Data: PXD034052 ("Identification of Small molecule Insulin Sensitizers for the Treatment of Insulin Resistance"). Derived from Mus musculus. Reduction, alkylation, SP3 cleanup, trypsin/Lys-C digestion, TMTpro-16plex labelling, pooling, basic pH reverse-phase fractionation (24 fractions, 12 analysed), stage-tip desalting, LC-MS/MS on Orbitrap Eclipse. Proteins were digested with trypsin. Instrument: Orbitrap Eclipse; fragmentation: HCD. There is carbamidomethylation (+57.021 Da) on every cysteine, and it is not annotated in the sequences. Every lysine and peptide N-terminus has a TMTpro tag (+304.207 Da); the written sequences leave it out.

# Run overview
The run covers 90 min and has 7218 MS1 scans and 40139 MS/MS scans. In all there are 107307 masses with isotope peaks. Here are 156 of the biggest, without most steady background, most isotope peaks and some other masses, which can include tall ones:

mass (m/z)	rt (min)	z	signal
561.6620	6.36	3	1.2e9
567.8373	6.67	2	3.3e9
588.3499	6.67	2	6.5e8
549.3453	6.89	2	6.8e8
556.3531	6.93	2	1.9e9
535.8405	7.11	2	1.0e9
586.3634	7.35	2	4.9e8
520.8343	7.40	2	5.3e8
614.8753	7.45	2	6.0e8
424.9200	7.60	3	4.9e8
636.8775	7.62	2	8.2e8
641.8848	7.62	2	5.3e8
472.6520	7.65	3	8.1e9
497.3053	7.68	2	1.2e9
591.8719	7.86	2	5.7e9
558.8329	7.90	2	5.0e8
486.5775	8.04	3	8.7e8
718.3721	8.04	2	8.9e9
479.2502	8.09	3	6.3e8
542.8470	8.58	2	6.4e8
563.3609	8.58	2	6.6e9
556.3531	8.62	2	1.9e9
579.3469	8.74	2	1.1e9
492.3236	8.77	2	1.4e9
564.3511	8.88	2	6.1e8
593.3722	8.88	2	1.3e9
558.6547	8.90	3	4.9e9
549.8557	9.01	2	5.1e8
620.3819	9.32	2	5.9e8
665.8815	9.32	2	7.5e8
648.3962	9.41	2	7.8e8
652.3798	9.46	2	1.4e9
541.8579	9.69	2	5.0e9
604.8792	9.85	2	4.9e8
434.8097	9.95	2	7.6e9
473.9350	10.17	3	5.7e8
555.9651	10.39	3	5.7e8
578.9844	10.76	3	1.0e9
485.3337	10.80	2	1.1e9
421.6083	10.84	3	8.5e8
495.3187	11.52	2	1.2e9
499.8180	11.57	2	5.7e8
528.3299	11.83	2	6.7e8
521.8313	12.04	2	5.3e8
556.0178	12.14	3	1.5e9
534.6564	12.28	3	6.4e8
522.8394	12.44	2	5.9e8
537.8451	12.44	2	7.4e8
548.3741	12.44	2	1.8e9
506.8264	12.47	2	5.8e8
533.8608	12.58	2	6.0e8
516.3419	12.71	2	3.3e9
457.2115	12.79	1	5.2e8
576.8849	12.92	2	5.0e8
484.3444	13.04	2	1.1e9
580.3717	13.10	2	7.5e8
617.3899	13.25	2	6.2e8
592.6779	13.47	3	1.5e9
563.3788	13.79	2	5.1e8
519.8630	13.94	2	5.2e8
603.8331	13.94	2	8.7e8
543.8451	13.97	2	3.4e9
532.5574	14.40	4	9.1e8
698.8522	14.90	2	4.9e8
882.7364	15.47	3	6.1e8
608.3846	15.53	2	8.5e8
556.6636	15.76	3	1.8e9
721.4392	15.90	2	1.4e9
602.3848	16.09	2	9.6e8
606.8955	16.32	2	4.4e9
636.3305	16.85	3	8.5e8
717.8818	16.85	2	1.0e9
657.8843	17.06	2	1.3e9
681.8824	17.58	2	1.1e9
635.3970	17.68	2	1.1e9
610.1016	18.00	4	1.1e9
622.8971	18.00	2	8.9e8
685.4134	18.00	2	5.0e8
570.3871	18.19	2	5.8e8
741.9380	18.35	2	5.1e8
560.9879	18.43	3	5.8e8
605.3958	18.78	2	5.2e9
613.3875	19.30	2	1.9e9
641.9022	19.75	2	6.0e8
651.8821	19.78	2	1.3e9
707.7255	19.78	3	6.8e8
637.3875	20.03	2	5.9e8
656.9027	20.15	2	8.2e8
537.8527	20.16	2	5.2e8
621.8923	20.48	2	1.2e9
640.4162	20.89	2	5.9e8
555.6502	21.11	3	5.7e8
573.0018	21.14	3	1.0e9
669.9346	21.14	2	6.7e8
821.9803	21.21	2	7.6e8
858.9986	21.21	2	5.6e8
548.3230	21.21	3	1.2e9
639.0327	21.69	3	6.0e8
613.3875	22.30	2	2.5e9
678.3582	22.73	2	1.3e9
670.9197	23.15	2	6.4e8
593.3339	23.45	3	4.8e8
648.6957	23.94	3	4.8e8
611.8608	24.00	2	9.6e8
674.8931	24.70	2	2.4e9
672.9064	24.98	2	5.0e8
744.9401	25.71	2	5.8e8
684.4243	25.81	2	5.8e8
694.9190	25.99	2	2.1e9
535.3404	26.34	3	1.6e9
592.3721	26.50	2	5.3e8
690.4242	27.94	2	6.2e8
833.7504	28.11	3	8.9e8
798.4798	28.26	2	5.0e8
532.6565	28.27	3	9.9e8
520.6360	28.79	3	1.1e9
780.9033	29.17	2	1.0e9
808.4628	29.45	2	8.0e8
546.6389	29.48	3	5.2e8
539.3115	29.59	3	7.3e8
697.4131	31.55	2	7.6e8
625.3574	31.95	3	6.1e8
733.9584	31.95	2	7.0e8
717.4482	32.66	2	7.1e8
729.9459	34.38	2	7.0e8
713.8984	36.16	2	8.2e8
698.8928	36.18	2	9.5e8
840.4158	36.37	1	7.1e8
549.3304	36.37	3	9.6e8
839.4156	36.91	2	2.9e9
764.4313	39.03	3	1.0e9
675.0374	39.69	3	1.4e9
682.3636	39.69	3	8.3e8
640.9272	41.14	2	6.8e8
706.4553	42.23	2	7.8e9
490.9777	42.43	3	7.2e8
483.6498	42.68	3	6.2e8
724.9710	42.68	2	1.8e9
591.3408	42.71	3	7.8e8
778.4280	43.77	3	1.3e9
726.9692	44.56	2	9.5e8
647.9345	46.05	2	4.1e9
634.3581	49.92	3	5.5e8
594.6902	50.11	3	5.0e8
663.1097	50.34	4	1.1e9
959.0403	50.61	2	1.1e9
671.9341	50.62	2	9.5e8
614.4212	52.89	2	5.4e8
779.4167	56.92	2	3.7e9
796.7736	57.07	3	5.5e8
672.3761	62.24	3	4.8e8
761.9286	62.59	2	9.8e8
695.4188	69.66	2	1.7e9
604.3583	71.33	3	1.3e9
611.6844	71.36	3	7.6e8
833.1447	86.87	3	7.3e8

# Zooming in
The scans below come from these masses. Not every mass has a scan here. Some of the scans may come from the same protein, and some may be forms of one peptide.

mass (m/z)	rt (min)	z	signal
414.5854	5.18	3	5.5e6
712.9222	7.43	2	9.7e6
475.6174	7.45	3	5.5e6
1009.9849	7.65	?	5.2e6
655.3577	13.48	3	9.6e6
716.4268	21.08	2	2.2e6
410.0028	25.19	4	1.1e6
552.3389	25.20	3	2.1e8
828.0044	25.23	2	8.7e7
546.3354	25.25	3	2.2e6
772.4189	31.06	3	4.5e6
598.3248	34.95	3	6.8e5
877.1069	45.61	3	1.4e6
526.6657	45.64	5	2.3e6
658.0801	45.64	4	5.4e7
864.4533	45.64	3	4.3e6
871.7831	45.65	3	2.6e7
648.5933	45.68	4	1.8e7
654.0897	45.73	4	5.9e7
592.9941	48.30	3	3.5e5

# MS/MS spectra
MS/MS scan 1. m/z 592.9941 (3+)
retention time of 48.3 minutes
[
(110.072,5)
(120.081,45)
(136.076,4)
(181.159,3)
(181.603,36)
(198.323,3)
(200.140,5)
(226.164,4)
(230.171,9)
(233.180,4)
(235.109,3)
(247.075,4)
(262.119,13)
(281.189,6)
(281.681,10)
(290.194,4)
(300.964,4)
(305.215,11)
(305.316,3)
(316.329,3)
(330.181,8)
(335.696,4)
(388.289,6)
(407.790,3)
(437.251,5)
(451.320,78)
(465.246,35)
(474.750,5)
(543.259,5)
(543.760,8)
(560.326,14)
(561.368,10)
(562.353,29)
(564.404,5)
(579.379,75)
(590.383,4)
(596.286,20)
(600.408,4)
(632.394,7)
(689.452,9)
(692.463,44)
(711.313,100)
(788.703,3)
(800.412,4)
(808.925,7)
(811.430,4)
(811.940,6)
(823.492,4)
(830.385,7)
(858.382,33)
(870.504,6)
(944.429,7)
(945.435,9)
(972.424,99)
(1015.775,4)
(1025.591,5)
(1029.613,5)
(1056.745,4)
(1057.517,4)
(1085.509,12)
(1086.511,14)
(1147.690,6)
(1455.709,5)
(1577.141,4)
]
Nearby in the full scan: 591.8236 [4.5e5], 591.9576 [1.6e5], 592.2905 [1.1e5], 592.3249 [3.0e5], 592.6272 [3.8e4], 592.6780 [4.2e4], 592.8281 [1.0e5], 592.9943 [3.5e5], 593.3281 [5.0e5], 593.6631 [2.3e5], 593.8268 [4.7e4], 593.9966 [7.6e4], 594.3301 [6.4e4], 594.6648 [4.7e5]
Sequence: CMDFNIIQK [99%]
From: Isoleucine--tRNA ligase, cytoplasmic (Iars1, Q8BU30)
Peak labels:
[
(110.072,5) <n/a>
(120.081,45) <imm. F>
(136.076,4) <n/a>
(181.159,3) <n/a>
(181.603,36) <n/a>
(198.323,3) <n/a>
(200.140,5) <n/a>
(226.164,4) <y1++>
(230.171,9) <n/a>
(233.180,4) <n/a>
(235.109,3) <n/a>
(247.075,4) <MD internal>
(262.119,13) <FN internal>
(281.189,6) <n/a>
(281.681,10) <y2-NH3++>
(290.194,4) <y2++>
(300.964,4) <n/a>
(305.215,11) <tag ion>
(305.316,3) <n/a>
(316.329,3) <n/a>
(330.181,8) <n/a>
(335.696,4) <n/a>
(388.289,6) <n/a>
(407.790,3) <n/a>
(437.251,5) <a1+>
(451.320,78) <y1+>
(465.246,35) <b1+>
(474.750,5) <n/a>
(543.259,5) <n/a>
(543.760,8) <n/a>
(560.326,14) <n/a>
(561.368,10) <y2-H2O+>
(562.353,29) <y2-NH3+>
(564.404,5) <n/a>
(579.379,75) <y2+>
(590.383,4) <n/a>
(596.286,20) <b2+>
(600.408,4) <n/a>
(632.394,7) <n/a>
(689.452,9) <n/a>
(692.463,44) <y3+>
(711.313,100) <b3+>
(788.703,3) <n/a>
(800.412,4) <n/a>
(808.925,7) <n/a>
(811.430,4) <n/a>
(811.940,6) <n/a>
(823.492,4) <n/a>
(830.385,7) <a4+>
(858.382,33) <b4+>
(870.504,6) <n/a>
(944.429,7) <a5+>
(945.435,9) <n/a>
(972.424,99) <b5+>
(1015.775,4) <n/a>
(1025.591,5) <n/a>
(1029.613,5) <n/a>
(1056.745,4) <n/a>
(1057.517,4) <a6+>
(1085.509,12) <b6+>
(1086.511,14) <b6+ iso1>
(1147.690,6) <n/a>
(1455.709,5) <n/a>
(1577.141,4) <n/a>
]

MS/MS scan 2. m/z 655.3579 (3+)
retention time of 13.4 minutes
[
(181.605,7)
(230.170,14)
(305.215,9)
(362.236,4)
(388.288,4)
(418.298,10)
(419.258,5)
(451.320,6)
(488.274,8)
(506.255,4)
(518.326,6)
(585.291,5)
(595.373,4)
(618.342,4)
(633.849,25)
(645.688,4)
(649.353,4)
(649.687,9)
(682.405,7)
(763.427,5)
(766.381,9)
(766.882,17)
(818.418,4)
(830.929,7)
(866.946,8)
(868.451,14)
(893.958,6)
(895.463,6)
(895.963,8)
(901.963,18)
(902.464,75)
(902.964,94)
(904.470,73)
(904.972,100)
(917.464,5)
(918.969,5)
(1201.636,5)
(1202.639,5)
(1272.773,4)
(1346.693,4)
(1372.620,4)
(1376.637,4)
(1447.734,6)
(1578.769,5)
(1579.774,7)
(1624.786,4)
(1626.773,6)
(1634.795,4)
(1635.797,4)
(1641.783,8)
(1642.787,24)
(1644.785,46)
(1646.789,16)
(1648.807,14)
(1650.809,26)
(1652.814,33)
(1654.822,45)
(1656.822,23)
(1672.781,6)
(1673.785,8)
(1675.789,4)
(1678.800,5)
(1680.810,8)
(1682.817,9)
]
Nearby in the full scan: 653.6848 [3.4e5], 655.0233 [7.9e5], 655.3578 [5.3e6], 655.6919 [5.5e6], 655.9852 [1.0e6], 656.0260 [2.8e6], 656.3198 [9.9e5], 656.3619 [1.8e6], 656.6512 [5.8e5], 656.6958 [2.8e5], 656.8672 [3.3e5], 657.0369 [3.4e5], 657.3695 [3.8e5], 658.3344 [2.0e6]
Sequence: GGVTGSPEASISGSK with a sodium ion in place of a proton (+21.982 Da) (unlocalised) [40%]
From: AHNAK nucleoprotein (Ahnak, E9Q616), if the peptide is right
Peak labels:
[
(181.605,7) <n/a>
(230.170,14) <n/a>
(305.215,9) <tag ion>
(362.236,4) <b1+>
(388.288,4) <n/a>
(418.298,10) <n/a>
(419.258,5) <b2+>
(451.320,6) <y1+>
(488.274,8) <n/a>
(506.255,4) <n/a>
(518.326,6) <b3+>
(585.291,5) <n/a>
(595.373,4) <y3+>
(618.342,4) <n/a>
(633.849,25) <n/a>
(645.688,4) <n/a>
(649.353,4) <precursor-H2O+++>
(649.687,9) <precursor-NH3+++>
(682.405,7) <y4+>
(763.427,5) <b6+>
(766.381,9) <n/a>
(766.882,17) <n/a>
(818.418,4) <n/a>
(830.929,7) <n/a>
(866.946,8) <n/a>
(868.451,14) <n/a>
(893.958,6) <n/a>
(895.463,6) <n/a>
(895.963,8) <n/a>
(901.963,18) <n/a>
(902.464,75) <n/a>
(902.964,94) <n/a>
(904.470,73) <n/a>
(904.972,100) <n/a>
(917.464,5) <n/a>
(918.969,5) <n/a>
(1201.636,5) <y9+>
(1202.639,5) <y9+ iso1>
(1272.773,4) <n/a>
(1346.693,4) <n/a>
(1372.620,4) <n/a>
(1376.637,4) <n/a>
(1447.734,6) <n/a>
(1578.769,5) <n/a>
(1579.774,7) <n/a>
(1624.786,4) <n/a>
(1626.773,6) <n/a>
(1634.795,4) <n/a>
(1635.797,4) <n/a>
(1641.783,8) <n/a>
(1642.787,24) <n/a>
(1644.785,46) <n/a>
(1646.789,16) <n/a>
(1648.807,14) <n/a>
(1650.809,26) <n/a>
(1652.814,33) <n/a>
(1654.822,45) <n/a>
(1656.822,23) <n/a>
(1672.781,6) <n/a>
(1673.785,8) <n/a>
(1675.789,4) <n/a>
(1678.800,5) <n/a>
(1680.810,8) <n/a>
(1682.817,9) <n/a>
]

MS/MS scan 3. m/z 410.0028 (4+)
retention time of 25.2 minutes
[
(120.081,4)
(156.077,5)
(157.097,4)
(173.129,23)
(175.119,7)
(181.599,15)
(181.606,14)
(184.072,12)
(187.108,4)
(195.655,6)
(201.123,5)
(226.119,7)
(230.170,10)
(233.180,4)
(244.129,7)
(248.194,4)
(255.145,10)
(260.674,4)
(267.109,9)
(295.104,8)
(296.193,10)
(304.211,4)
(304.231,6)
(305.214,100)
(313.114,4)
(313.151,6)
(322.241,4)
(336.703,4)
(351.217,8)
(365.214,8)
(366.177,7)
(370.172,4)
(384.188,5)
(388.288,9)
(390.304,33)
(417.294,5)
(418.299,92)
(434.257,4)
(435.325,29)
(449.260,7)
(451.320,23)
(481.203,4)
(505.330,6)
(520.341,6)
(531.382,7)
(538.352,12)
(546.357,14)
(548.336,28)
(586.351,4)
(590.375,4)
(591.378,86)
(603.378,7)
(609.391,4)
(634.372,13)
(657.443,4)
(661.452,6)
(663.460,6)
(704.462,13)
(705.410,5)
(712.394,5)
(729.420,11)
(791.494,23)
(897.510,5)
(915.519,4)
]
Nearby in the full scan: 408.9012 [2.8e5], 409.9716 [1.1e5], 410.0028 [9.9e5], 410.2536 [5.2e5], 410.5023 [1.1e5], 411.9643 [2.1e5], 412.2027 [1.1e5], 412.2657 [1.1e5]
Sequence: unassigned

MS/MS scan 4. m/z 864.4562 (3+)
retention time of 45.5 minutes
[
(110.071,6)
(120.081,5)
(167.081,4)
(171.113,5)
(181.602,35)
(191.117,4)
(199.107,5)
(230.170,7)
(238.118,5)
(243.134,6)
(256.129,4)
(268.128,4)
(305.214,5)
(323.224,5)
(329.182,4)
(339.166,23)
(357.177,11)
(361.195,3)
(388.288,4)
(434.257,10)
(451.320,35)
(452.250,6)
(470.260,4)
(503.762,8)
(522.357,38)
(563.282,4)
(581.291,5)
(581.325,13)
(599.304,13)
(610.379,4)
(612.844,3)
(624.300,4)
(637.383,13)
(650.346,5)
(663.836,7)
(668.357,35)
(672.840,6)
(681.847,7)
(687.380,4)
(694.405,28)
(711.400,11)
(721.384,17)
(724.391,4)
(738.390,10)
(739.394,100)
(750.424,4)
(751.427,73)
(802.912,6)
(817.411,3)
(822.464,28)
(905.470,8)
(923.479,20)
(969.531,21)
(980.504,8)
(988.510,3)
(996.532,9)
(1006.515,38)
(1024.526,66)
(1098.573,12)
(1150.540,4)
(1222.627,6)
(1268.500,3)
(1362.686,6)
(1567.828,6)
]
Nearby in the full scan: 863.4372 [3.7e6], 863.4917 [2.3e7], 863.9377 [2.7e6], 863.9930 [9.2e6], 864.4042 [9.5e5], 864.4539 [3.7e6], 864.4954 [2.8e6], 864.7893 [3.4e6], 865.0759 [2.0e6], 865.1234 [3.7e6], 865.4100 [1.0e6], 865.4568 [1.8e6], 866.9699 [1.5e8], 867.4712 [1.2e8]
Sequence: EFSAPSTPTGTLEFAGGDAK [99%]
From: AHNAK nucleoprotein (Ahnak, E9Q616)
Peak labels:
[
(110.071,6) <n/a>
(120.081,5) <imm. F>
(167.081,4) <n/a>
(171.113,5) <TP-CO internal>
(181.602,35) <n/a>
(191.117,4) <n/a>
(199.107,5) <TP internal>
(230.170,7) <n/a>
(238.118,5) <SAP-H2O internal>
(243.134,6) <LE internal>
(256.129,4) <SAP internal>
(268.128,4) <n/a>
(305.214,5) <tag ion>
(323.224,5) <n/a>
(329.182,4) <n/a>
(339.166,23) <n/a>
(357.177,11) <APST internal>
(361.195,3) <n/a>
(388.288,4) <n/a>
(434.257,10) <b1+>
(451.320,35) <y1+>
(452.250,6) <n/a>
(470.260,4) <PTGTL internal>
(503.762,8) <n/a>
(522.357,38) <y2+>
(563.282,4) <n/a>
(581.291,5) <n/a>
(581.325,13) <b2+>
(599.304,13) <PTGTLE internal>
(610.379,4) <n/a>
(612.844,3) <n/a>
(624.300,4) <n/a>
(637.383,13) <y3+>
(650.346,5) <b3-H2O+>
(663.836,7) <n/a>
(668.357,35) <b3+>
(672.840,6) <n/a>
(681.847,7) <n/a>
(687.380,4) <n/a>
(694.405,28) <y4+>
(711.400,11) <a4+>
(721.384,17) <b4-H2O+>
(724.391,4) <n/a>
(738.390,10) <n/a>
(739.394,100) <b4+>
(750.424,4) <n/a>
(751.427,73) <y5+>
(802.912,6) <n/a>
(817.411,3) <n/a>
(822.464,28) <y6+>
(905.470,8) <b6-H2O+>
(923.479,20) <b6+>
(969.531,21) <y7+>
(980.504,8) <n/a>
(988.510,3) <n/a>
(996.532,9) <a7+>
(1006.515,38) <b7-H2O+>
(1024.526,66) <b7+>
(1098.573,12) <y8+>
(1150.540,4) <n/a>
(1222.627,6) <b9+>
(1268.500,3) <n/a>
(1362.686,6) <b11-H2O+>
(1567.828,6) <y13+>
]

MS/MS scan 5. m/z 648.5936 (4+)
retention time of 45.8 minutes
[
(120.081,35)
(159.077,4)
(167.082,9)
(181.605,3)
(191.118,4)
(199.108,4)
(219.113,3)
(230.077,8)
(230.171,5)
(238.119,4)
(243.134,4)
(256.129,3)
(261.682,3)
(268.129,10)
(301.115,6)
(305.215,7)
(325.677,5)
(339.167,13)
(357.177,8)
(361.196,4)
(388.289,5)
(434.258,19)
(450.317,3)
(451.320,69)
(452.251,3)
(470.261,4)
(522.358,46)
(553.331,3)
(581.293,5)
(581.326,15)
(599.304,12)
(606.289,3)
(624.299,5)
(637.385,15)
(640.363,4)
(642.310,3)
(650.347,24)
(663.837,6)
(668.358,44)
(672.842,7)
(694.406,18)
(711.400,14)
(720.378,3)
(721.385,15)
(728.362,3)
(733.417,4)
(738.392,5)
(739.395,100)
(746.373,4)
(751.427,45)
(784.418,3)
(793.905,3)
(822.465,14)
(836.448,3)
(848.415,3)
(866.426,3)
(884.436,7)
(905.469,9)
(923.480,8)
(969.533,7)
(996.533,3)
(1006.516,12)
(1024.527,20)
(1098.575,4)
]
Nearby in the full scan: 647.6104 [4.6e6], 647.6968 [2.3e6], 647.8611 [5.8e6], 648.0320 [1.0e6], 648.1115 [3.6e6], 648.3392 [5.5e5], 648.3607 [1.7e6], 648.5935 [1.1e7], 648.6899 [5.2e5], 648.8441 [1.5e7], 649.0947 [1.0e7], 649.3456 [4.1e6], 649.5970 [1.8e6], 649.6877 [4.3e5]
Same neutral mass as scan 4, in a different charge state and at about the same time. Recurring here: that scan's y1+, y2+, y3+, y4+, y5+, y6+, y7+ and y8+.
Sequence: EFSAPSTPTGTLEFAGGDAK [99%]
From: AHNAK nucleoprotein (Ahnak, E9Q616)
Peak labels:
[
(120.081,35) <imm. F>
(159.077,4) <SA internal>
(167.082,9) <n/a>
(181.605,3) <n/a>
(191.118,4) <FA-CO internal>
(199.108,4) <TP internal>
(219.113,3) <FA internal>
(230.077,8) <GGD internal>
(230.171,5) <n/a>
(238.119,4) <SAP-H2O internal>
(243.134,4) <LE internal>
(256.129,3) <SAP internal>
(261.682,3) <y2++>
(268.129,10) <n/a>
(301.115,6) <AGGD internal>
(305.215,7) <tag ion>
(325.677,5) <n/a>
(339.167,13) <n/a>
(357.177,8) <APST internal>
(361.196,4) <n/a>
(388.289,5) <n/a>
(434.258,19) <b1+>
(450.317,3) <n/a>
(451.320,69) <y1+>
(452.251,3) <n/a>
(470.261,4) <PTGTL internal>
(522.358,46) <y2+>
(553.331,3) <a2+>
(581.293,5) <n/a>
(581.326,15) <b2+>
(599.304,12) <PTGTLE internal>
(606.289,3) <n/a>
(624.299,5) <n/a>
(637.385,15) <y3+>
(640.363,4) <a3+>
(642.310,3) <n/a>
(650.347,24) <b3-H2O+>
(663.837,6) <n/a>
(668.358,44) <b3+>
(672.842,7) <n/a>
(694.406,18) <y4+>
(711.400,14) <a4+>
(720.378,3) <n/a>
(721.385,15) <b4-H2O+>
(728.362,3) <n/a>
(733.417,4) <y5-H2O+>
(738.392,5) <n/a>
(739.395,100) <b4+>
(746.373,4) <n/a>
(751.427,45) <y5+>
(784.418,3) <y13++>
(793.905,3) <n/a>
(822.465,14) <y6+>
(836.448,3) <b5+>
(848.415,3) <n/a>
(866.426,3) <n/a>
(884.436,7) <n/a>
(905.469,9) <b6-H2O+>
(923.480,8) <b6+>
(969.533,7) <y7+>
(996.533,3) <a7+>
(1006.516,12) <b7-H2O+>
(1024.527,20) <b7+>
(1098.575,4) <y8+>
]

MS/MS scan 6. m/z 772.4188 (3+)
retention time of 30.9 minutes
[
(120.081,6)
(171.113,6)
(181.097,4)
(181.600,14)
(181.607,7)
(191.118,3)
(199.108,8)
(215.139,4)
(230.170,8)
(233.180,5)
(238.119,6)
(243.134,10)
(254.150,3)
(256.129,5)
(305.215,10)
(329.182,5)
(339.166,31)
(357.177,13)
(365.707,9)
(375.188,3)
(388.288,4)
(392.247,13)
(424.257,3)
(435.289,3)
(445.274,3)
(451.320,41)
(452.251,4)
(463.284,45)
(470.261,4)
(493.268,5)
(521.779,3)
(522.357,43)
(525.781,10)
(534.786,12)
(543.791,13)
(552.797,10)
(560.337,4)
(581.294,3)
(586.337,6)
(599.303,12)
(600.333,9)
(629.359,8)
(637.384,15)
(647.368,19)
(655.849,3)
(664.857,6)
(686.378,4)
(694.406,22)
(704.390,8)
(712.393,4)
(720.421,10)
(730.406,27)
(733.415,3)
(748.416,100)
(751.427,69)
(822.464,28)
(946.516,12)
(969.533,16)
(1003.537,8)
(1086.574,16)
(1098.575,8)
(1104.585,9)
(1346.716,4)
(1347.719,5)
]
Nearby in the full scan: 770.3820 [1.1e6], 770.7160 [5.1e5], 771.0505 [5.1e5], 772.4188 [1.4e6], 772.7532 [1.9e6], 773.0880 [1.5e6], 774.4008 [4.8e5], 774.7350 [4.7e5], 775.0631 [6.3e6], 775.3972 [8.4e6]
Compared with scan 5, the neutral mass is about 276.11 Da lighter. The peaks in common include that scan's y1+, y2+, y3+, y4+, y5+, y6+, y7+ and y8+. Shifted by that mass: scan 5's b3+ to 392.25 (b1+ here), b4+ to 463.28 (b2+ here), b5+ to 560.34 (b3+ here), b6+ to 647.37 (b4+ here), b7+ to 748.42 (b5+ here).
Sequence: SAPSTPTGTLEFAGGDAK [99%]
From: AHNAK nucleoprotein (Ahnak, E9Q616)
Peak labels:
[
(120.081,6) <imm. F>
(171.113,6) <TP-CO internal>
(181.097,4) <TP-H2O internal>
(181.600,14) <n/a>
(181.607,7) <n/a>
(191.118,3) <n/a>
(199.108,8) <TP internal>
(215.139,4) <TL internal>
(230.170,8) <n/a>
(233.180,5) <n/a>
(238.119,6) <APS-H2O internal>
(243.134,10) <LE internal>
(254.150,3) <n/a>
(256.129,5) <APS internal>
(305.215,10) <tag ion>
(329.182,5) <n/a>
(339.166,31) <n/a>
(357.177,13) <APST internal>
(365.707,9) <n/a>
(375.188,3) <n/a>
(388.288,4) <n/a>
(392.247,13) <b1+>
(424.257,3) <n/a>
(435.289,3) <a2+>
(445.274,3) <b2-H2O+>
(451.320,41) <y1+>
(452.251,4) <n/a>
(463.284,45) <b2+>
(470.261,4) <PTGTL internal>
(493.268,5) <n/a>
(521.779,3) <n/a>
(522.357,43) <y2+>
(525.781,10) <n/a>
(534.786,12) <n/a>
(543.791,13) <n/a>
(552.797,10) <n/a>
(560.337,4) <b3+>
(581.294,3) <n/a>
(586.337,6) <n/a>
(599.303,12) <PTGTLE internal>
(600.333,9) <n/a>
(629.359,8) <b4-H2O+>
(637.384,15) <y3+>
(647.368,19) <b4+>
(655.849,3) <n/a>
(664.857,6) <n/a>
(686.378,4) <n/a>
(694.406,22) <y4+>
(704.390,8) <n/a>
(712.393,4) <n/a>
(720.421,10) <a5+>
(730.406,27) <b5-H2O+>
(733.415,3) <y5-H2O+>
(748.416,100) <b5+>
(751.427,69) <y5+>
(822.464,28) <y6+>
(946.516,12) <b7+>
(969.533,16) <y7+>
(1003.537,8) <b8+>
(1086.574,16) <b9-H2O+>
(1098.575,8) <y8+>
(1104.585,9) <b9+>
(1346.716,4) <b11+>
(1347.719,5) <b11+ iso1>
]

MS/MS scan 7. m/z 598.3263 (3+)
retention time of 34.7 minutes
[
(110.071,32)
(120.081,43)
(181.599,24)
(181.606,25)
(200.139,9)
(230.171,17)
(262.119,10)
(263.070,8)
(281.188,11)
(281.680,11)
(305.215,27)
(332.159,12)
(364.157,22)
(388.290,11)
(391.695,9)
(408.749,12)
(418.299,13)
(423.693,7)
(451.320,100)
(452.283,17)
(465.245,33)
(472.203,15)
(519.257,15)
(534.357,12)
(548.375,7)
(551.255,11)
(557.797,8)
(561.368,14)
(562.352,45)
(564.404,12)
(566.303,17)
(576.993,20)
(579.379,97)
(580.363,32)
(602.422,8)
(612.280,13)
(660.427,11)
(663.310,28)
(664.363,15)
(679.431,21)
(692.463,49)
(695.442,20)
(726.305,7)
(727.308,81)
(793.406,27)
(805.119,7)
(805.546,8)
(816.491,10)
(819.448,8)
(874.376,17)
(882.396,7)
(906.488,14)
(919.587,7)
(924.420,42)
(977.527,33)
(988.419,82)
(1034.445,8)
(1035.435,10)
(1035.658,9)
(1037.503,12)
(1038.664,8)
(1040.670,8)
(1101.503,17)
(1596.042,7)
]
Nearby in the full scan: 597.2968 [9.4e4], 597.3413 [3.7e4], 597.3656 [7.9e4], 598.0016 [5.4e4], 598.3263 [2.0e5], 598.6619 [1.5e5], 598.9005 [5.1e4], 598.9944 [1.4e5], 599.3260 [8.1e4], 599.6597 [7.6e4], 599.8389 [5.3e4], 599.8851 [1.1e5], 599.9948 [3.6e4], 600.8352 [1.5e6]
Compared with scan 1, the neutral mass is about 16.00 Da heavier. Shared peaks include scan 1's b1+, y1+, y2+ and y3+. Shifted by that mass: scan 1's b2+ to 612.28, b3+ to 727.31, b4+ to 874.38, b5+ to 988.42, b6+ to 1101.50.
Sequence: CM[+15.9949]DFNIIQK [99%]
From: Isoleucine--tRNA ligase, cytoplasmic (Iars1, Q8BU30)
Peak labels:
[
(110.071,32) <n/a>
(120.081,43) <imm. F>
(181.599,24) <n/a>
(181.606,25) <n/a>
(200.139,9) <n/a>
(230.171,17) <n/a>
(262.119,10) <FN internal>
(263.070,8) <M[+15.9949]D internal>
(281.188,11) <n/a>
(281.680,11) <y2-NH3++>
(305.215,27) <tag ion>
(332.159,12) <n/a>
(364.157,22) <n/a>
(388.290,11) <n/a>
(391.695,9) <n/a>
(408.749,12) <n/a>
(418.299,13) <n/a>
(423.693,7) <n/a>
(451.320,100) <y1+>
(452.283,17) <n/a>
(465.245,33) <b1+>
(472.203,15) <n/a>
(519.257,15) <n/a>
(534.357,12) <n/a>
(548.375,7) <n/a>
(551.255,11) <n/a>
(557.797,8) <n/a>
(561.368,14) <y2-H2O+>
(562.352,45) <y2-NH3+>
(564.404,12) <n/a>
(566.303,17) <n/a>
(576.993,20) <precursor-CH4SO+++>
(579.379,97) <y2+>
(580.363,32) <n/a>
(602.422,8) <n/a>
(612.280,13) <b2+>
(660.427,11) <n/a>
(663.310,28) <b3-CH4SO+>
(664.363,15) <n/a>
(679.431,21) <n/a>
(692.463,49) <y3+>
(695.442,20) <n/a>
(726.305,7) <n/a>
(727.308,81) <b3+>
(793.406,27) <n/a>
(805.119,7) <n/a>
(805.546,8) <y4+>
(816.491,10) <n/a>
(819.448,8) <n/a>
(874.376,17) <b4+>
(882.396,7) <n/a>
(906.488,14) <n/a>
(919.587,7) <y5+>
(924.420,42) <b5-CH4SO+>
(977.527,33) <n/a>
(988.419,82) <b5+>
(1034.445,8) <n/a>
(1035.435,10) <n/a>
(1035.658,9) <n/a>
(1037.503,12) <b6-CH4SO+>
(1038.664,8) <n/a>
(1040.670,8) <n/a>
(1101.503,17) <b6+>
(1596.042,7) <n/a>
]

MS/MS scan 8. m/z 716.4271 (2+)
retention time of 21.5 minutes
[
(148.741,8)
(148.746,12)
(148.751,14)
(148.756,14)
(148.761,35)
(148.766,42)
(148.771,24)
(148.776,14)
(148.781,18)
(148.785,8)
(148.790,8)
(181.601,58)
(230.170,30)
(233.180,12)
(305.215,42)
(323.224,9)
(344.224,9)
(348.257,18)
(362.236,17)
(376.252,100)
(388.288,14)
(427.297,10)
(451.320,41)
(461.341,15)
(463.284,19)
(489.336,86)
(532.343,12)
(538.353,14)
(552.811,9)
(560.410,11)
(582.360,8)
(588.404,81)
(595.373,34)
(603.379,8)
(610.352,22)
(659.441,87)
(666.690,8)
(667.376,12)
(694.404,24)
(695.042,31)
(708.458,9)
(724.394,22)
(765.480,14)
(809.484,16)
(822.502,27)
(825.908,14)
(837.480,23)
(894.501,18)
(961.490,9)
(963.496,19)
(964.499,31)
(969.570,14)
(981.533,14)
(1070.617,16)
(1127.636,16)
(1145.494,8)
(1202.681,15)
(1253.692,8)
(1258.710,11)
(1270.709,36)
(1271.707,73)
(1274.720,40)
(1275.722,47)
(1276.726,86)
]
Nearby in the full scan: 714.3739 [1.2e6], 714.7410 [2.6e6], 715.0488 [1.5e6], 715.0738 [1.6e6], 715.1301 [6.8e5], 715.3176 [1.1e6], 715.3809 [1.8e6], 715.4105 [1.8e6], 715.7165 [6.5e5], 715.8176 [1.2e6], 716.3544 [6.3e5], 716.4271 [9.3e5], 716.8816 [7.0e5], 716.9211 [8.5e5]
Sequence: GTFGGLGSK [99%]
From: AHNAK nucleoprotein (Ahnak, E9Q616)
Peak labels:
[
(148.741,8) <n/a>
(148.746,12) <n/a>
(148.751,14) <n/a>
(148.756,14) <n/a>
(148.761,35) <n/a>
(148.766,42) <n/a>
(148.771,24) <n/a>
(148.776,14) <n/a>
(148.781,18) <n/a>
(148.785,8) <n/a>
(148.790,8) <n/a>
(181.601,58) <n/a>
(230.170,30) <n/a>
(233.180,12) <n/a>
(305.215,42) <tag ion>
(323.224,9) <n/a>
(344.224,9) <n/a>
(348.257,18) <n/a>
(362.236,17) <b1+>
(376.252,100) <n/a>
(388.288,14) <n/a>
(427.297,10) <n/a>
(451.320,41) <y1+>
(461.341,15) <n/a>
(463.284,19) <b2+>
(489.336,86) <n/a>
(532.343,12) <n/a>
(538.353,14) <y2+>
(552.811,9) <n/a>
(560.410,11) <n/a>
(582.360,8) <a3+>
(588.404,81) <n/a>
(595.373,34) <y3+>
(603.379,8) <n/a>
(610.352,22) <b3+>
(659.441,87) <n/a>
(666.690,8) <n/a>
(667.376,12) <b4+>
(694.404,24) <n/a>
(695.042,31) <n/a>
(708.458,9) <y4+>
(724.394,22) <b5+>
(765.480,14) <y5+>
(809.484,16) <a6+>
(822.502,27) <y6+>
(825.908,14) <n/a>
(837.480,23) <b6+>
(894.501,18) <b7+>
(961.490,9) <n/a>
(963.496,19) <n/a>
(964.499,31) <n/a>
(969.570,14) <y7+>
(981.533,14) <b8+>
(1070.617,16) <y8+>
(1127.636,16) <n/a>
(1145.494,8) <n/a>
(1202.681,15) <n/a>
(1253.692,8) <n/a>
(1258.710,11) <n/a>
(1270.709,36) <n/a>
(1271.707,73) <n/a>
(1274.720,40) <n/a>
(1275.722,47) <n/a>
(1276.726,86) <n/a>
]

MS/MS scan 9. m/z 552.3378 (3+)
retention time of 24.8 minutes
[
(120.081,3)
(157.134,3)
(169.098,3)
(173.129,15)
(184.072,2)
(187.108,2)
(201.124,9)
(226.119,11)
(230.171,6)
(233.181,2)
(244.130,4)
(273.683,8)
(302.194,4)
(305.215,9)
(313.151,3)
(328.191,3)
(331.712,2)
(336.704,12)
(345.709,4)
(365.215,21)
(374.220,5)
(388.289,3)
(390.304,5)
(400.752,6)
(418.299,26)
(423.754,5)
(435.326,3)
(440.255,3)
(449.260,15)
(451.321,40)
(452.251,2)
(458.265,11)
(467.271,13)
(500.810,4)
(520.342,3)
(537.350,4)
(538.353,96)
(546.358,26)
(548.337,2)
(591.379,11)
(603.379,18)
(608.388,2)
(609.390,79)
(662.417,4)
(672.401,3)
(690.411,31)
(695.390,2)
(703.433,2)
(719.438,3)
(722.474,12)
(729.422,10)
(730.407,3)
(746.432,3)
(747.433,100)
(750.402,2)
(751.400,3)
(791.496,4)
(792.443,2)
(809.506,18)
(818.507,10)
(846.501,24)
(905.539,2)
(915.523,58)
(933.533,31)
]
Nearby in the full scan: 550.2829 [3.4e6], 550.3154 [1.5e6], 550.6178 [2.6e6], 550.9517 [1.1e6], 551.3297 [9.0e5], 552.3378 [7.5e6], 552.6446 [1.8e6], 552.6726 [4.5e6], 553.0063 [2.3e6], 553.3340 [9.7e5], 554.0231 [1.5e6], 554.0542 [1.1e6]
Sequence: LQGSGVSLASK [99%]
From: AHNAK nucleoprotein (Ahnak, E9Q616)
Peak labels:
[
(120.081,3) <n/a>
(157.134,3) <n/a>
(169.098,3) <VS-H2O internal>
(173.129,15) <SL-CO internal>
(184.072,2) <n/a>
(187.108,2) <VS internal>
(201.124,9) <SL internal>
(226.119,11) <SGV-H2O internal>
(230.171,6) <n/a>
(233.181,2) <n/a>
(244.130,4) <SGV internal>
(273.683,8) <n/a>
(302.194,4) <n/a>
(305.215,9) <tag ion>
(313.151,3) <n/a>
(328.191,3) <n/a>
(331.712,2) <n/a>
(336.704,12) <n/a>
(345.709,4) <n/a>
(365.215,21) <n/a>
(374.220,5) <n/a>
(388.289,3) <n/a>
(390.304,5) <a1+>
(400.752,6) <n/a>
(418.299,26) <b1+>
(423.754,5) <n/a>
(435.326,3) <n/a>
(440.255,3) <n/a>
(449.260,15) <n/a>
(451.321,40) <y1+>
(452.251,2) <n/a>
(458.265,11) <n/a>
(467.271,13) <n/a>
(500.810,4) <n/a>
(520.342,3) <y2-H2O+>
(537.350,4) <n/a>
(538.353,96) <y2+>
(546.358,26) <b2+>
(548.337,2) <n/a>
(591.379,11) <y3-H2O+>
(603.379,18) <b3+>
(608.388,2) <n/a>
(609.390,79) <y3+>
(662.417,4) <a4+>
(672.401,3) <b4-H2O+>
(690.411,31) <b4+>
(695.390,2) <n/a>
(703.433,2) <n/a>
(719.438,3) <a5+>
(722.474,12) <y4+>
(729.422,10) <b5-H2O+>
(730.407,3) <b5-NH3+>
(746.432,3) <n/a>
(747.433,100) <b5+>
(750.402,2) <n/a>
(751.400,3) <n/a>
(791.496,4) <y5-H2O+>
(792.443,2) <n/a>
(809.506,18) <y5+>
(818.507,10) <a6+>
(846.501,24) <b6+>
(905.539,2) <a7+>
(915.523,58) <b7-H2O+>
(933.533,31) <b7+>
]

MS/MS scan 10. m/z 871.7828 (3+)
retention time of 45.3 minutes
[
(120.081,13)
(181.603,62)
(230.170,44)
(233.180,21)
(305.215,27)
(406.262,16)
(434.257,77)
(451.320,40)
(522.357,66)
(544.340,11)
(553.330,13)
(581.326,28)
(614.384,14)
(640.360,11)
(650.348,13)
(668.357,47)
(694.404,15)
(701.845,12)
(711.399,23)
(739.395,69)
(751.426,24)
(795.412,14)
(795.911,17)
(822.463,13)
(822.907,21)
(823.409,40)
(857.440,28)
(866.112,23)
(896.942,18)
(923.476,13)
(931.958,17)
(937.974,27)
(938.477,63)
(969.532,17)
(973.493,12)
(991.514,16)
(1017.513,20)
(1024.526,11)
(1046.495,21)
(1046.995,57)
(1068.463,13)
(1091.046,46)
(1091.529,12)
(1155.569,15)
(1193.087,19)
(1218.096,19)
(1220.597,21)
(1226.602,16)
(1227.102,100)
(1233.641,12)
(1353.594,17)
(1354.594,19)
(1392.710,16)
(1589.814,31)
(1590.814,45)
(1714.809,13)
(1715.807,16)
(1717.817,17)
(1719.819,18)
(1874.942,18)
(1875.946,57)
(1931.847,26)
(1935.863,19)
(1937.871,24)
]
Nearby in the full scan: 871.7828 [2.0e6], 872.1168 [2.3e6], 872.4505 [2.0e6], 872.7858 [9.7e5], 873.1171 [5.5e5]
Relative to scan 4, this peptide measures about 21.98 Da heavier. Shared peaks include that scan's b6+, b7+, y1+, y2+, y4+, y5+, y6+ and y7+. Moved by the same mass: scan 4's y13+ to 1589.81.
Sequence: EFSAPSTPTGTLEFAGGDAK with a sodium ion in place of a proton (+21.982 Da) (unlocalised) [90%]
From: AHNAK nucleoprotein (Ahnak, E9Q616)
Peak labels:
[
(120.081,13) <imm. F>
(181.603,62) <n/a>
(230.170,44) <n/a>
(233.180,21) <n/a>
(305.215,27) <tag ion>
(406.262,16) <a1+>
(434.257,77) <b1+>
(451.320,40) <y1+>
(522.357,66) <y2+>
(544.340,11) <n/a>
(553.330,13) <a2+>
(581.326,28) <b2+>
(614.384,14) <n/a>
(640.360,11) <a3+>
(650.348,13) <b3-H2O+>
(668.357,47) <b3+>
(694.404,15) <y4+>
(701.845,12) <n/a>
(711.399,23) <a4+>
(739.395,69) <b4+>
(751.426,24) <y5+>
(795.412,14) <y13++>
(795.911,17) <y13++ iso1>
(822.463,13) <y6+>
(822.907,21) <n/a>
(823.409,40) <n/a>
(857.440,28) <n/a>
(866.112,23) <precursor-NH3+++>
(896.942,18) <n/a>
(923.476,13) <b6+>
(931.958,17) <n/a>
(937.974,27) <y16++>
(938.477,63) <n/a>
(969.532,17) <y7+>
(973.493,12) <y17++>
(991.514,16) <n/a>
(1017.513,20) <n/a>
(1024.526,11) <b7+>
(1046.495,21) <n/a>
(1046.995,57) <n/a>
(1068.463,13) <n/a>
(1091.046,46) <n/a>
(1091.529,12) <n/a>
(1155.569,15) <n/a>
(1193.087,19) <n/a>
(1218.096,19) <n/a>
(1220.597,21) <n/a>
(1226.602,16) <n/a>
(1227.102,100) <n/a>
(1233.641,12) <y9+>
(1353.594,17) <n/a>
(1354.594,19) <n/a>
(1392.710,16) <n/a>
(1589.814,31) <y13+>
(1590.814,45) <y13+ iso1>
(1714.809,13) <n/a>
(1715.807,16) <n/a>
(1717.817,17) <n/a>
(1719.819,18) <n/a>
(1874.942,18) <y16+>
(1875.946,57) <n/a>
(1931.847,26) <n/a>
(1935.863,19) <n/a>
(1937.871,24) <n/a>
]

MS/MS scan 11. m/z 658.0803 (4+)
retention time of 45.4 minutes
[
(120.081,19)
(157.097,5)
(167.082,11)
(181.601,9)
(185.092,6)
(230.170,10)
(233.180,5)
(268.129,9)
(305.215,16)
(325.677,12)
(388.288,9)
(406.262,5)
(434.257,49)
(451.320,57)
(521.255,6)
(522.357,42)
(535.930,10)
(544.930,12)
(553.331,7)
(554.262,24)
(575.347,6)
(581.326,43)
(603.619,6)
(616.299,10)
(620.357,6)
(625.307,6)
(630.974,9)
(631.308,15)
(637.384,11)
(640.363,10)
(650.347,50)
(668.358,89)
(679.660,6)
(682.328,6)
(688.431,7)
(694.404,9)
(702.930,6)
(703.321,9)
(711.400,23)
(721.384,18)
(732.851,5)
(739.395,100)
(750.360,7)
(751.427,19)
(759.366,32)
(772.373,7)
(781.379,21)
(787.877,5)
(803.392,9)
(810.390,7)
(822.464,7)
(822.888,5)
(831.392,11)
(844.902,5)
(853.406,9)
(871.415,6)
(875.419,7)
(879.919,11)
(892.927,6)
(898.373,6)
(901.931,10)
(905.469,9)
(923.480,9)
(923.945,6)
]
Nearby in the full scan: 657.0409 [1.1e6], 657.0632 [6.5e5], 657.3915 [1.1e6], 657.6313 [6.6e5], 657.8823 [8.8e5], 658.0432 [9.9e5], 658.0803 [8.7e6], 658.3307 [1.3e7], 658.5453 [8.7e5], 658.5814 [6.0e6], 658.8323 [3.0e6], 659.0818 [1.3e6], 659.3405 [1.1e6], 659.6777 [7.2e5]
Relative to scan 4, the neutral mass is about 37.95 Da heavier. Shared peaks include that scan's b4+, b6+, y1+, y2+, y3+, y4+, y5+ and y6+.
Sequence: EFSAPSTPTGTLEFAGGDAK and a calcium ion in place of two protons (+37.947 Da), position not fixed by the fragments [90%]
From: AHNAK nucleoprotein (Ahnak, E9Q616)
Peak labels:
[
(120.081,19) <imm. F>
(157.097,5) <PS-CO internal>
(167.082,11) <PS-H2O internal>
(181.601,9) <n/a>
(185.092,6) <PS internal>
(230.170,10) <n/a>
(233.180,5) <n/a>
(268.129,9) <n/a>
(305.215,16) <tag ion>
(325.677,12) <n/a>
(388.288,9) <n/a>
(406.262,5) <a1+>
(434.257,49) <b1+>
(451.320,57) <y1+>
(521.255,6) <n/a>
(522.357,42) <y2+>
(535.930,10) <n/a>
(544.930,12) <n/a>
(553.331,7) <a2+>
(554.262,24) <n/a>
(575.347,6) <n/a>
(581.326,43) <b2+>
(603.619,6) <n/a>
(616.299,10) <y9-H2O++>
(620.357,6) <y3-NH3+>
(625.307,6) <y9++>
(630.974,9) <n/a>
(631.308,15) <n/a>
(637.384,11) <y3+>
(640.363,10) <a3+>
(650.347,50) <b3-H2O+>
(668.358,89) <b3+>
(679.660,6) <n/a>
(682.328,6) <n/a>
(688.431,7) <n/a>
(694.404,9) <y4+>
(702.930,6) <n/a>
(703.321,9) <n/a>
(711.400,23) <a4+>
(721.384,18) <b4-H2O+>
(732.851,5) <n/a>
(739.395,100) <b4+>
(750.360,7) <n/a>
(751.427,19) <y5+>
(759.366,32) <n/a>
(772.373,7) <n/a>
(781.379,21) <n/a>
(787.877,5) <n/a>
(803.392,9) <y13++>
(810.390,7) <n/a>
(822.464,7) <y6+>
(822.888,5) <n/a>
(831.392,11) <n/a>
(844.902,5) <n/a>
(853.406,9) <n/a>
(871.415,6) <n/a>
(875.419,7) <n/a>
(879.919,11) <n/a>
(892.927,6) <n/a>
(898.373,6) <n/a>
(901.931,10) <n/a>
(905.469,9) <b6-H2O+>
(923.480,9) <b6+>
(923.945,6) <n/a>
]

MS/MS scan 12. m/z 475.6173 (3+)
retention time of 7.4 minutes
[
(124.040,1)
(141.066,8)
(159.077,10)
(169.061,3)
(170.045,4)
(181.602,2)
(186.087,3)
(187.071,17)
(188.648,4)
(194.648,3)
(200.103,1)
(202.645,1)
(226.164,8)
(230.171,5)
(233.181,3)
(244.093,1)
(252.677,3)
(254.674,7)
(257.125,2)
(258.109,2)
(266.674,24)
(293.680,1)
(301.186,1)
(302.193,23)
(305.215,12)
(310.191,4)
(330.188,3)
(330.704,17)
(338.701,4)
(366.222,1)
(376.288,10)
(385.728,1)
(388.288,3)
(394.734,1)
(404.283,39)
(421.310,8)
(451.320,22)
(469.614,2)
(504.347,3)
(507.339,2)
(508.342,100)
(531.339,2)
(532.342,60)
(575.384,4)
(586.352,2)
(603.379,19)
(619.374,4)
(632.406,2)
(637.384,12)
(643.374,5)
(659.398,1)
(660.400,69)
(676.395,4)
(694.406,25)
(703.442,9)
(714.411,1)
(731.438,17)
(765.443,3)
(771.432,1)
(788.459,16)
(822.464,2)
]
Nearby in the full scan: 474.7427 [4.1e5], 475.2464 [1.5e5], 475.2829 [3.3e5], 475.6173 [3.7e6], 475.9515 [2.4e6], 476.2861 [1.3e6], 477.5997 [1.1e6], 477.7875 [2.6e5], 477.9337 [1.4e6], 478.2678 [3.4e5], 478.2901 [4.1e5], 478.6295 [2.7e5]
Sequence: VQAGAGEGK [99%]
From: AHNAK nucleoprotein (Ahnak, E9Q616)
Peak labels:
[
(124.040,1) <n/a>
(141.066,8) <n/a>
(159.077,10) <GE-CO internal>
(169.061,3) <GE-H2O internal>
(170.045,4) <n/a>
(181.602,2) <n/a>
(186.087,3) <GAG internal>
(187.071,17) <GE internal>
(188.648,4) <n/a>
(194.648,3) <n/a>
(200.103,1) <QA internal>
(202.645,1) <n/a>
(226.164,8) <y1++>
(230.171,5) <n/a>
(233.181,3) <n/a>
(244.093,1) <GEG internal>
(252.677,3) <n/a>
(254.674,7) <y2++>
(257.125,2) <QAG internal>
(258.109,2) <AGE internal>
(266.674,24) <n/a>
(293.680,1) <n/a>
(301.186,1) <n/a>
(302.193,23) <n/a>
(305.215,12) <tag ion>
(310.191,4) <y3-H2O++>
(330.188,3) <n/a>
(330.704,17) <n/a>
(338.701,4) <y4-H2O++>
(366.222,1) <n/a>
(376.288,10) <a1+>
(385.728,1) <n/a>
(388.288,3) <n/a>
(394.734,1) <n/a>
(404.283,39) <b1+>
(421.310,8) <n/a>
(451.320,22) <y1+>
(469.614,2) <precursor-H2O+++>
(504.347,3) <a2+>
(507.339,2) <n/a>
(508.342,100) <y2+>
(531.339,2) <n/a>
(532.342,60) <b2+>
(575.384,4) <a3+>
(586.352,2) <b3-NH3+>
(603.379,19) <b3+>
(619.374,4) <y3-H2O+>
(632.406,2) <a4+>
(637.384,12) <y3+>
(643.374,5) <b4-NH3+>
(659.398,1) <n/a>
(660.400,69) <b4+>
(676.395,4) <y4-H2O+>
(694.406,25) <y4+>
(703.442,9) <a5+>
(714.411,1) <b5-NH3+>
(731.438,17) <b5+>
(765.443,3) <y5+>
(771.432,1) <b6-NH3+>
(788.459,16) <b6+>
(822.464,2) <y6+>
]

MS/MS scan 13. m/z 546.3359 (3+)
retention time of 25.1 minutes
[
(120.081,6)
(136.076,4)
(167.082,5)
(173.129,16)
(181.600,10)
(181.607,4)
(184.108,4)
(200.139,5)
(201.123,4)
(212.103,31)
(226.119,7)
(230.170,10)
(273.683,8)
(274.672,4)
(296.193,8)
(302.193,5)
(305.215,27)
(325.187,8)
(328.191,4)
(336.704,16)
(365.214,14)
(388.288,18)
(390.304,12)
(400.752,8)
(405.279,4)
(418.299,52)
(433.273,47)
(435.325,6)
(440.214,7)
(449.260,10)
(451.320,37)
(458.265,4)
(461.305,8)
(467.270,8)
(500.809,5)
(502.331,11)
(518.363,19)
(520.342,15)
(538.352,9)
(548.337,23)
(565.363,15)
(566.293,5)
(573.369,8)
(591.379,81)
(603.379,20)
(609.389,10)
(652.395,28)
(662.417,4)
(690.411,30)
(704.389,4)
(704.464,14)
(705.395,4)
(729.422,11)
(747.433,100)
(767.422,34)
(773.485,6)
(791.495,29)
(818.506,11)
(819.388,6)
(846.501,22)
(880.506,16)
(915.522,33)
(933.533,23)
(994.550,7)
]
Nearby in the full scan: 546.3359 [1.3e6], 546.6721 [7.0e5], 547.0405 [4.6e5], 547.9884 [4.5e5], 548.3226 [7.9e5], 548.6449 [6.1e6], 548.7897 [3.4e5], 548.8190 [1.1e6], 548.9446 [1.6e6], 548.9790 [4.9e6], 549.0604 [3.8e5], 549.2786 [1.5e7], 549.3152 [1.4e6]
Sequence: unidentified

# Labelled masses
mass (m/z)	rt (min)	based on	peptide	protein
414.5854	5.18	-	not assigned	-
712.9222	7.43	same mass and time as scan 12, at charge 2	VQAGAGEGK	Ahnak
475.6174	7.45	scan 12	VQAGAGEGK	Ahnak
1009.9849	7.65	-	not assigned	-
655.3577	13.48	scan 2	GGVTGSPEASISGSK plus a sodium ion in place of a proton (+21.982 Da), site not determined (only a guess)	Ahnak, if the peptide is right
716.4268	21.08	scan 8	GTFGGLGSK	Ahnak
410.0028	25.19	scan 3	not assigned	-
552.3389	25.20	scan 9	LQGSGVSLASK	Ahnak
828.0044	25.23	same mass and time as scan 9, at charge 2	LQGSGVSLASK	Ahnak
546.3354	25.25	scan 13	not assigned	-
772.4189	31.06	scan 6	SAPSTPTGTLEFAGGDAK	Ahnak
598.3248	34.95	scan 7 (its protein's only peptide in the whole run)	CM[+15.9949]DFNIIQK	Iars1 (rests on one peptide)
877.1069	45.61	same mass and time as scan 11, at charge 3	EFSAPSTPTGTLEFAGGDAK and a calcium ion in place of two protons (+37.947 Da), position not fixed by the fragments	Ahnak
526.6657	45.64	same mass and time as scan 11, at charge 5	EFSAPSTPTGTLEFAGGDAK with a calcium ion in place of two protons (+37.947 Da) (unlocalised)	Ahnak
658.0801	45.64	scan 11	EFSAPSTPTGTLEFAGGDAK + a calcium ion in place of two protons (+37.947 Da) (site open)	Ahnak
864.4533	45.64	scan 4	EFSAPSTPTGTLEFAGGDAK	Ahnak
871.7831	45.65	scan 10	EFSAPSTPTGTLEFAGGDAK with a sodium ion in place of a proton (+21.982 Da); the site is not settled	Ahnak
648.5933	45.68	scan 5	EFSAPSTPTGTLEFAGGDAK	Ahnak
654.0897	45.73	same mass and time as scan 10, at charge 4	EFSAPSTPTGTLEFAGGDAK, carrying a sodium ion in place of a proton (+21.982 Da) at an undetermined site	Ahnak
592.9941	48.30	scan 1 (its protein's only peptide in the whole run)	CMDFNIIQK	Iars1 (rests on one peptide)

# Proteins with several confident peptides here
- Scans 4, 5, 6, 8, 9, 10, 11 and 12: 5 peptides of AHNAK nucleoprotein (Ahnak, E9Q616). These scans cover residues 5464-5472, 5561-5580, 5589-5597 and 5614-5624 of its 5656 residues. Scan 2 may belong here too.